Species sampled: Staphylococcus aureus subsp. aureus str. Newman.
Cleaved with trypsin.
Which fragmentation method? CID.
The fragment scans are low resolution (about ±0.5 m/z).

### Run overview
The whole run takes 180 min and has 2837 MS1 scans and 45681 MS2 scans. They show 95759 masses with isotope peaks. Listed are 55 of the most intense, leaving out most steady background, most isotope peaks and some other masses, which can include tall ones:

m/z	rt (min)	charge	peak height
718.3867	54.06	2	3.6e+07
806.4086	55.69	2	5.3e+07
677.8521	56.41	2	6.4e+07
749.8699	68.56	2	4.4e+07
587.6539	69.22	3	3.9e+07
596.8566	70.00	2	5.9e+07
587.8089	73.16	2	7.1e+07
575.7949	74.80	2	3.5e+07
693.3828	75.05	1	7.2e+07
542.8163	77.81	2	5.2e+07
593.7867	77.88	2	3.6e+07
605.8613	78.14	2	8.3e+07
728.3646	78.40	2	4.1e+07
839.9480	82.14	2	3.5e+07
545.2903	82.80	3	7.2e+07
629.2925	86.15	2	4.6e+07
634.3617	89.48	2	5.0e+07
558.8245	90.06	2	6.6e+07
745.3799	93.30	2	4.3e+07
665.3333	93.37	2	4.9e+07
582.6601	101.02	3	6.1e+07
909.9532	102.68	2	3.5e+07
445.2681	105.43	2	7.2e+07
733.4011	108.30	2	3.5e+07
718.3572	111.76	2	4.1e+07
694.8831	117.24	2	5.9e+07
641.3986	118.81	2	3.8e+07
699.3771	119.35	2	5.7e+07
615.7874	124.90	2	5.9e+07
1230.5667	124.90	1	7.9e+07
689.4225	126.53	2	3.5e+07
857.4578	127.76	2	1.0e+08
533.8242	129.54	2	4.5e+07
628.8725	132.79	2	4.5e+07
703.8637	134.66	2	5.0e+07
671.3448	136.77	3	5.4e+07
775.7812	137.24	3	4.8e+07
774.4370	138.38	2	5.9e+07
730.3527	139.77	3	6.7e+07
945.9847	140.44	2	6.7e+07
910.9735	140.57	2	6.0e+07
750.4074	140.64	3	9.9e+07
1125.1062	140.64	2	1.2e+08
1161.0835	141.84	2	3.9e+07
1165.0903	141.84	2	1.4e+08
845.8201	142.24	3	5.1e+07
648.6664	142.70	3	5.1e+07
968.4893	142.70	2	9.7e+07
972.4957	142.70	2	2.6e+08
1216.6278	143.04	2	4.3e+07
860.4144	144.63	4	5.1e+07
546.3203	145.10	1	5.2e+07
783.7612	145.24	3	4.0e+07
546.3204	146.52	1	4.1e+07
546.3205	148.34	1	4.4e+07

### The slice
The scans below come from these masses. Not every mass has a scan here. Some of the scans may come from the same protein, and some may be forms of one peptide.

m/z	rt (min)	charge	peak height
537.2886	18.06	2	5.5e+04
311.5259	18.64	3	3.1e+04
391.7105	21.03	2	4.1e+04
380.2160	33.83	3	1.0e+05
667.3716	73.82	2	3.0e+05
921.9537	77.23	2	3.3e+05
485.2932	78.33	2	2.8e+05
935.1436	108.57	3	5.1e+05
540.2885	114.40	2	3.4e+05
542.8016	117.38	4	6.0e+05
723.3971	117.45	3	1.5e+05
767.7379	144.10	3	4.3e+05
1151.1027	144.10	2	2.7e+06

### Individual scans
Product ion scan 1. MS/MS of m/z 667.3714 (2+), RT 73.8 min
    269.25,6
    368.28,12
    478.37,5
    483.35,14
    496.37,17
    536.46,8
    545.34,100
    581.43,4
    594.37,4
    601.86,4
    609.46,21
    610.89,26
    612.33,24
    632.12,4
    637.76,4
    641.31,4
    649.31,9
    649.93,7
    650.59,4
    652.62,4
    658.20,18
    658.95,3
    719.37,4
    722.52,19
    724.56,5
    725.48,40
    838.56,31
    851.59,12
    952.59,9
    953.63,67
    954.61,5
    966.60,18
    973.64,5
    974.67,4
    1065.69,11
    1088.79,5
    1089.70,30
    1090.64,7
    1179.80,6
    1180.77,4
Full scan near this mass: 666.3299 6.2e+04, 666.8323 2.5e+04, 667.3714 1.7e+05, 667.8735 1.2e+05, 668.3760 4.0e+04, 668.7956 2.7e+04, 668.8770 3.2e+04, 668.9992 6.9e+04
Peak annotations: 269.25 = y2, 368.28 = y3, 483.35 = y4, 612.33 = y5, 725.48 = y6, 838.56 = y7, 953.63 = y8, 1089.70 = y9, 545.34 = y9++, 610.89 = y10++, 496.37 = b4, 609.46 = b5, 722.52 = b6, 851.59 = b7, 966.60 = b8, 1065.69 = b9, 1179.80 = b10, 594.37 = y5-H2O, 536.46 = y9-H2O++, 478.37 = b4-H2O, 954.61 = y8 M+1, 1090.64 = y9 M+1, 1180.77 = b10 M+1
Candidates:
1) LMK[Label:13C(6)15N(2)]DIIEDVNK[Label:13C(6)15N(2)]	near certain, 99%

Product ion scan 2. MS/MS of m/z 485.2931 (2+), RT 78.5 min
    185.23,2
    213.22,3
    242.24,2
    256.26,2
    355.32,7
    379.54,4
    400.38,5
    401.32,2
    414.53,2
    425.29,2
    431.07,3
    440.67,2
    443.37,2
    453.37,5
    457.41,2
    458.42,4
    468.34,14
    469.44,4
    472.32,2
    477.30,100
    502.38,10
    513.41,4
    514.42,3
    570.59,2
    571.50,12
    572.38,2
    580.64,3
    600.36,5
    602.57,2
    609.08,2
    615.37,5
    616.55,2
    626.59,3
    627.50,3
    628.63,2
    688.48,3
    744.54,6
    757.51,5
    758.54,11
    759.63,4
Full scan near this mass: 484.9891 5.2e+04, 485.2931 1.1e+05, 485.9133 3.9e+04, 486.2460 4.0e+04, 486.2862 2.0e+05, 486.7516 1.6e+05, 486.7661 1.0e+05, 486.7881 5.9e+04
Peak annotations: 400.38 = y3, 513.41 = y4, 626.59 = y5, 213.22 = b2, 457.41 = b4, 401.32 = y3 M+1
Candidates:
1) LVMLLTNR[Label:13C(6)15N(4)]	likely, 75%

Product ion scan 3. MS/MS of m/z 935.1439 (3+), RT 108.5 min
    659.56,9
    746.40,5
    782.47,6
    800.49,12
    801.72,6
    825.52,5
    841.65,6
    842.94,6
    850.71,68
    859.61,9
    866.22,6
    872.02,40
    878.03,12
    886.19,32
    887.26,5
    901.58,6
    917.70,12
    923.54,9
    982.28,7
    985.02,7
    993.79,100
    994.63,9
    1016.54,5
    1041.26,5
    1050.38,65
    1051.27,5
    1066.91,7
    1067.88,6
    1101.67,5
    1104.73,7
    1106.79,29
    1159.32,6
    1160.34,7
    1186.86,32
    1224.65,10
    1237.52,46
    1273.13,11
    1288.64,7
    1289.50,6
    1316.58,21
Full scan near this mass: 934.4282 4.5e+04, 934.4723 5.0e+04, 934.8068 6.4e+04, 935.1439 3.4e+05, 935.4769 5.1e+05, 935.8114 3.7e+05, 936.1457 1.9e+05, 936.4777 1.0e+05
Peak annotations: 746.40 = y6, 859.61 = y7, 659.56 = y11++, 850.71 = y15++, 886.19 = y16++, 993.79 = y18++, 1050.38 = y19++, 1106.79 = y20++, 1186.86 = y21++, 1237.52 = y22++, 1273.13 = y23++, 1316.58 = y24++, 878.03 = y24+++, 1104.73 = b11, 800.49 = b8-H2O, 1016.54 = b10-NH3
Candidates:
1) TASATC[Carbamidomethyl]LLTNAPGEVSDKQLEELSLR	near certain, 99%

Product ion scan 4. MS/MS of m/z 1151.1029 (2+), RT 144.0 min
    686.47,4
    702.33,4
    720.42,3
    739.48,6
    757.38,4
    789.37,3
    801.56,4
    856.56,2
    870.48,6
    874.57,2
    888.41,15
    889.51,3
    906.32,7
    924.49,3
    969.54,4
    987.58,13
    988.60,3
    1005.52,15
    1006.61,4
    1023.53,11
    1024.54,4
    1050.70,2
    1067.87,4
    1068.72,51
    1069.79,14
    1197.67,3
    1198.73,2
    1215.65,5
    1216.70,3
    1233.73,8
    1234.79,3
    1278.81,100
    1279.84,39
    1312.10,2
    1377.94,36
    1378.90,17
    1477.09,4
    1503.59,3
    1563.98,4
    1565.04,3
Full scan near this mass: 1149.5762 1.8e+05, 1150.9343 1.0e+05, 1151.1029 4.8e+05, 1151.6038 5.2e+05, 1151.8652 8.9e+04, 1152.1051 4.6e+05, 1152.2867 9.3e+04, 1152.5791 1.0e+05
Peak annotations: 686.47 = y6, 801.56 = y7, 1068.72 = y10, 1278.81 = y12, 1377.94 = y13, 1477.09 = y14, 1563.98 = y15, 924.49 = b9, 1023.53 = b10, 1233.73 = b12, 1050.70 = y10-H2O, 720.42 = b7-H2O, 1005.52 = b10-H2O, 1215.65 = b12-H2O, 1006.61 = b10-H2O M+1, 1024.54 = b10 M+1, 1069.79 = y10 M+1, 1234.79 = b12 M+1, 1279.84 = y12 M+1, 1378.90 = y13 M+1, 1565.04 = y15 M+1
Candidates:
1) SLMSSTMSVVPIPGLDFGVDLK[Label:13C(6)15N(2)]	very likely, 90%

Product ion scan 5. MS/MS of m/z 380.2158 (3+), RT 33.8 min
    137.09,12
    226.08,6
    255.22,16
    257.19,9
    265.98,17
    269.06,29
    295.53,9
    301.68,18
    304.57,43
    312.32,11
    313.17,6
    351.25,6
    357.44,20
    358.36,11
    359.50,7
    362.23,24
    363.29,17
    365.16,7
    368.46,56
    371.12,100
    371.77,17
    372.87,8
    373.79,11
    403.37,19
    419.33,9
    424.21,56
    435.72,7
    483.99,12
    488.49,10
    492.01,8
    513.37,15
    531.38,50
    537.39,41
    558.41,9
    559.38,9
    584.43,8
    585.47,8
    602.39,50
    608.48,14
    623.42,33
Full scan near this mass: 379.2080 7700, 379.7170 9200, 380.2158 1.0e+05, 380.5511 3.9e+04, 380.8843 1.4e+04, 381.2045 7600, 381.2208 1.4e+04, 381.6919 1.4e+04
Peak annotations: 403.37 = y3, 531.38 = y4, 602.39 = y5, 301.68 = y5++, 424.21 = b3, 537.39 = b4, 608.48 = b5, 304.57 = b5++, 419.33 = b7++, 513.37 = y4-H2O, 584.43 = y5-H2O, 483.99 = b8-H2O++
Candidates:
1) R[Label:13C(6)15N(4)]QELAQTFK[Label:13C(6)15N(2)]	near certain, 99%

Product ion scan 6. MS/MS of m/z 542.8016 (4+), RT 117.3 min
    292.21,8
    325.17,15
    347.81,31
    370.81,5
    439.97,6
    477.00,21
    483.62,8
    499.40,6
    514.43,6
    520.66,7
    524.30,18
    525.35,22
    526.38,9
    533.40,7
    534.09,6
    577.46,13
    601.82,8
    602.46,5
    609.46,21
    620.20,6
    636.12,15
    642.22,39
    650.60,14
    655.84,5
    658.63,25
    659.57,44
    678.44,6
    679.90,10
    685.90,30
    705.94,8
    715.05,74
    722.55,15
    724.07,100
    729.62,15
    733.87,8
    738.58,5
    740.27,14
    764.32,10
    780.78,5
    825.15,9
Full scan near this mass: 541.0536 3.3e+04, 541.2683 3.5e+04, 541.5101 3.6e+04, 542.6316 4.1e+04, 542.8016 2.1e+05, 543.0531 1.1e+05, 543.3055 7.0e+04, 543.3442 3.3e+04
Peak annotations: 292.21 = y2, 577.46 = y5, 370.81 = y6++, 601.82 = y10++, 659.57 = y11++, 724.07 = y12++, 780.78 = y13++, 642.22 = y16+++, 685.90 = y17+++, 609.46 = b5, 722.55 = b6, 533.40 = b9++, 658.63 = b11++, 715.05 = b12++, 825.15 = b14++
Candidates:
1) LMK[Label:13C(6)15N(2)]DIIEDVNK[Label:13C(6)15N(2)]IYGLDHK[Label:13C(6)15N(2)]	near certain, 99%

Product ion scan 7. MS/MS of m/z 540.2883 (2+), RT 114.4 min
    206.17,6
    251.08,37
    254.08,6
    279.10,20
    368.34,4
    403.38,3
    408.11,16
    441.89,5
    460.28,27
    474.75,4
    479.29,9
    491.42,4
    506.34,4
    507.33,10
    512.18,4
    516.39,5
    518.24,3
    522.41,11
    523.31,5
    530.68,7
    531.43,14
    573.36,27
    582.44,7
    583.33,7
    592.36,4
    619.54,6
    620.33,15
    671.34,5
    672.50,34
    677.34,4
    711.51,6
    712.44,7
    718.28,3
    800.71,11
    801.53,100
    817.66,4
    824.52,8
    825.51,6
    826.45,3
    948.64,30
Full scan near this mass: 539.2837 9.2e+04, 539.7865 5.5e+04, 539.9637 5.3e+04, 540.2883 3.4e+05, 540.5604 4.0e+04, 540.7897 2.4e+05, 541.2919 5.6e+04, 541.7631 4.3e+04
Peak annotations: 403.38 = y3, 460.28 = y4, 573.36 = y5, 672.50 = y6, 801.53 = y7, 948.64 = y8, 279.10 = b2, 408.11 = b3, 507.33 = b4, 620.33 = b5, 677.34 = b6, 824.52 = b7, 251.08 = a2, 479.29 = a4, 592.36 = a5, 531.43 = prec-H2O++
Candidates:
1) MFEVLGFTK[Label:13C(6)15N(2)]	near certain, 99%

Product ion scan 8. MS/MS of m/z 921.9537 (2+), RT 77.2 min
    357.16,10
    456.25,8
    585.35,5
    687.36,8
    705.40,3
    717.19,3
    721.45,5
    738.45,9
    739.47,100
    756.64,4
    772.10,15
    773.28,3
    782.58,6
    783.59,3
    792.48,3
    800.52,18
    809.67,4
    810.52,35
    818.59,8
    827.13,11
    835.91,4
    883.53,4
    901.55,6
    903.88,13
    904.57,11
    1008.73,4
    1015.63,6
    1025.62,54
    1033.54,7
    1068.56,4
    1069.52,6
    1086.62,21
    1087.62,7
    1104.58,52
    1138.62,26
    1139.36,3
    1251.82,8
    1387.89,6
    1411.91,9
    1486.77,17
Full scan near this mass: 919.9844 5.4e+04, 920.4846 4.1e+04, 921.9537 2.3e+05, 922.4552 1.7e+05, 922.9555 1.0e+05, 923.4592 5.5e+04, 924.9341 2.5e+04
Peak annotations: 357.16 = y3, 456.25 = y4, 585.35 = y5, 739.47 = y7, 810.52 = y8, 1025.62 = y10, 1138.62 = y11, 1251.82 = y12, 1411.91 = y13, 835.91 = y16++, 705.40 = b7, 818.59 = b8, 1033.54 = b10, 1104.58 = b11, 1387.89 = b14, 1486.77 = b15, 721.45 = y7-H2O, 827.13 = y16-H2O++, 687.36 = b7-H2O, 800.52 = b8-H2O, 901.55 = b9-H2O, 1015.63 = b10-H2O, 1086.62 = b11-H2O
Candidates:
1) TASATC[Carbamidomethyl]LLTNAPGEVSDK[Label:13C(6)15N(2)]	near certain, 99%

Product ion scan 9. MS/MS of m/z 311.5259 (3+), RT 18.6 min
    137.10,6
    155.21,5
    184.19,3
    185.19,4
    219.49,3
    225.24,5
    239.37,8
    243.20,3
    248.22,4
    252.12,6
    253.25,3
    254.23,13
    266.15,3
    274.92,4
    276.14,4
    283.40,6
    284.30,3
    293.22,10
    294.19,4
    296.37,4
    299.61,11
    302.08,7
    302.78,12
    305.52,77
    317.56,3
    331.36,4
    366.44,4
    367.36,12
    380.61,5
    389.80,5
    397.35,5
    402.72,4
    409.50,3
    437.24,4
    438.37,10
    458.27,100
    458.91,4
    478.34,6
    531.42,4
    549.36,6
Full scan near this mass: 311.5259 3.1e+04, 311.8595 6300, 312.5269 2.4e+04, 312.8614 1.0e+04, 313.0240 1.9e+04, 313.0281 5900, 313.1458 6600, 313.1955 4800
Peak annotations: 155.21 = y1, 254.23 = y2, 367.36 = y3, 438.37 = y4, 305.52 = prec-H2O+++
Candidates:
1) QR[Label:13C(6)15N(4)]AEAIVK[Label:13C(6)15N(2)]	near certain, 98%

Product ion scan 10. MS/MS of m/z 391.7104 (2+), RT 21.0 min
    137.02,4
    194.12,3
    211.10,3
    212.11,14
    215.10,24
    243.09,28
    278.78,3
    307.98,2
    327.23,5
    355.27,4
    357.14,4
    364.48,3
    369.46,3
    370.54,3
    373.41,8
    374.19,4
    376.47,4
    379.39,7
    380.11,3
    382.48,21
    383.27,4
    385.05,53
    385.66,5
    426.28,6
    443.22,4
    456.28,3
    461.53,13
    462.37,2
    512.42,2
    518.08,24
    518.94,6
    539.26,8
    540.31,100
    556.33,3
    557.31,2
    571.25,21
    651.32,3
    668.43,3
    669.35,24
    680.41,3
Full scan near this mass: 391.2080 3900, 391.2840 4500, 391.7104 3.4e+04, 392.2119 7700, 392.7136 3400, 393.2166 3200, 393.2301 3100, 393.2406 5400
Peak annotations: 212.11 = y2, 327.23 = y3, 426.28 = y4, 540.31 = y5, 669.35 = y6, 243.09 = b2, 357.14 = b3, 456.28 = b4, 571.25 = b5, 194.12 = y2-H2O, 651.32 = y6-H2O, 215.10 = a2, 382.48 = prec-H2O++
Candidates:
1) IENVDGK[Label:13C(6)15N(2)]	near certain, 99%

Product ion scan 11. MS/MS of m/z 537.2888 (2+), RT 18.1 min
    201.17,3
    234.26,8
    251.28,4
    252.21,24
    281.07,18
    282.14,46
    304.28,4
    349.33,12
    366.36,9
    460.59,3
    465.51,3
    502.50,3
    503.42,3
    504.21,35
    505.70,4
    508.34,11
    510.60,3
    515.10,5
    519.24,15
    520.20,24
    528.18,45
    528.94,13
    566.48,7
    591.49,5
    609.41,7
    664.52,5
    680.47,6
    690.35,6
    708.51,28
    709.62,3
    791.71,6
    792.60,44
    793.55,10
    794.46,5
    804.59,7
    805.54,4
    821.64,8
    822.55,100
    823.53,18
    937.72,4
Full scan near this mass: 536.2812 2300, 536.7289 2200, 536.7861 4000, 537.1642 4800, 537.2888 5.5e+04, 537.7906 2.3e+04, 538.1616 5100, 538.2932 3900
Peak annotations: 252.21 = y2, 366.36 = y3, 465.51 = y4, 566.48 = y5, 792.60 = y7, 282.14 = b2, 508.34 = b4, 609.41 = b5, 708.51 = b6, 822.55 = b7, 234.26 = y2-H2O, 349.33 = y3-NH3, 591.49 = b5-H2O, 804.59 = b7-H2O, 680.47 = a6, 528.18 = prec-H2O++, 709.62 = b6 M+1, 793.55 = y7 M+1, 823.53 = b7 M+1
Candidates:
1) R[Label:13C(6)15N(4)]DPETVNPK[Label:13C(6)15N(2)]	near certain, 99%

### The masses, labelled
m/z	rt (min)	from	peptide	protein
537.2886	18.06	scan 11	R[Label:13C(6)15N(4)]DPETVNPK[Label:13C(6)15N(2)]	aspS
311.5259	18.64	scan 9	QR[Label:13C(6)15N(4)]AEAIVK[Label:13C(6)15N(2)]	Uncharacterized protein (A0A0H3KFN5)
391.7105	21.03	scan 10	IENVDGK[Label:13C(6)15N(2)]	Uncharacterized protein (A0A0H3KFN5)
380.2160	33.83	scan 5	R[Label:13C(6)15N(4)]QELAQTFK[Label:13C(6)15N(2)]	aspS
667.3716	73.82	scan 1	LMK[Label:13C(6)15N(2)]DIIEDVNK[Label:13C(6)15N(2)]	Uncharacterized protein (A0A0H3KFN5)
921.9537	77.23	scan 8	TASATC[Carbamidomethyl]LLTNAPGEVSDK[Label:13C(6)15N(2)]	aspS
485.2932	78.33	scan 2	LVMLLTNR[Label:13C(6)15N(4)] (uncertain)	aspS, if the peptide is right
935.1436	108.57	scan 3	TASATC[Carbamidomethyl]LLTNAPGEVSDKQLEELSLR	aspS
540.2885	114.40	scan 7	MFEVLGFTK[Label:13C(6)15N(2)]	aspS
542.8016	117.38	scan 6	LMK[Label:13C(6)15N(2)]DIIEDVNK[Label:13C(6)15N(2)]IYGLDHK[Label:13C(6)15N(2)]	Uncharacterized protein (A0A0H3KFN5)
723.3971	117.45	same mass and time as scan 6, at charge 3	LMK[Label:13C(6)15N(2)]DIIEDVNK[Label:13C(6)15N(2)]IYGLDHK[Label:13C(6)15N(2)]	Uncharacterized protein (A0A0H3KFN5)
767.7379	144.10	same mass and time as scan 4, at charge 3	SLMSSTMSVVPIPGLDFGVDLK[Label:13C(6)15N(2)]	Uncharacterized protein (A0A0H3KFN5)
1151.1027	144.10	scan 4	SLMSSTMSVVPIPGLDFGVDLK[Label:13C(6)15N(2)]	Uncharacterized protein (A0A0H3KFN5)

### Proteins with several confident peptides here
- Scans 1, 4, 6, 9 and 10: 5 peptides of Uncharacterized protein (NWMN_0948, A0A0H3KFN5). These scans cover residues 22-28, 43-50 and 53-92 of its 180 residues.
- Scans 3, 5, 7, 8 and 11: 5 peptides of Aspartate--tRNA ligase (aspS, A6QHH2). These scans cover residues 81-89, 137-145, 502-510 and 560-585 of its 588 residues. Scan 2 may belong here too.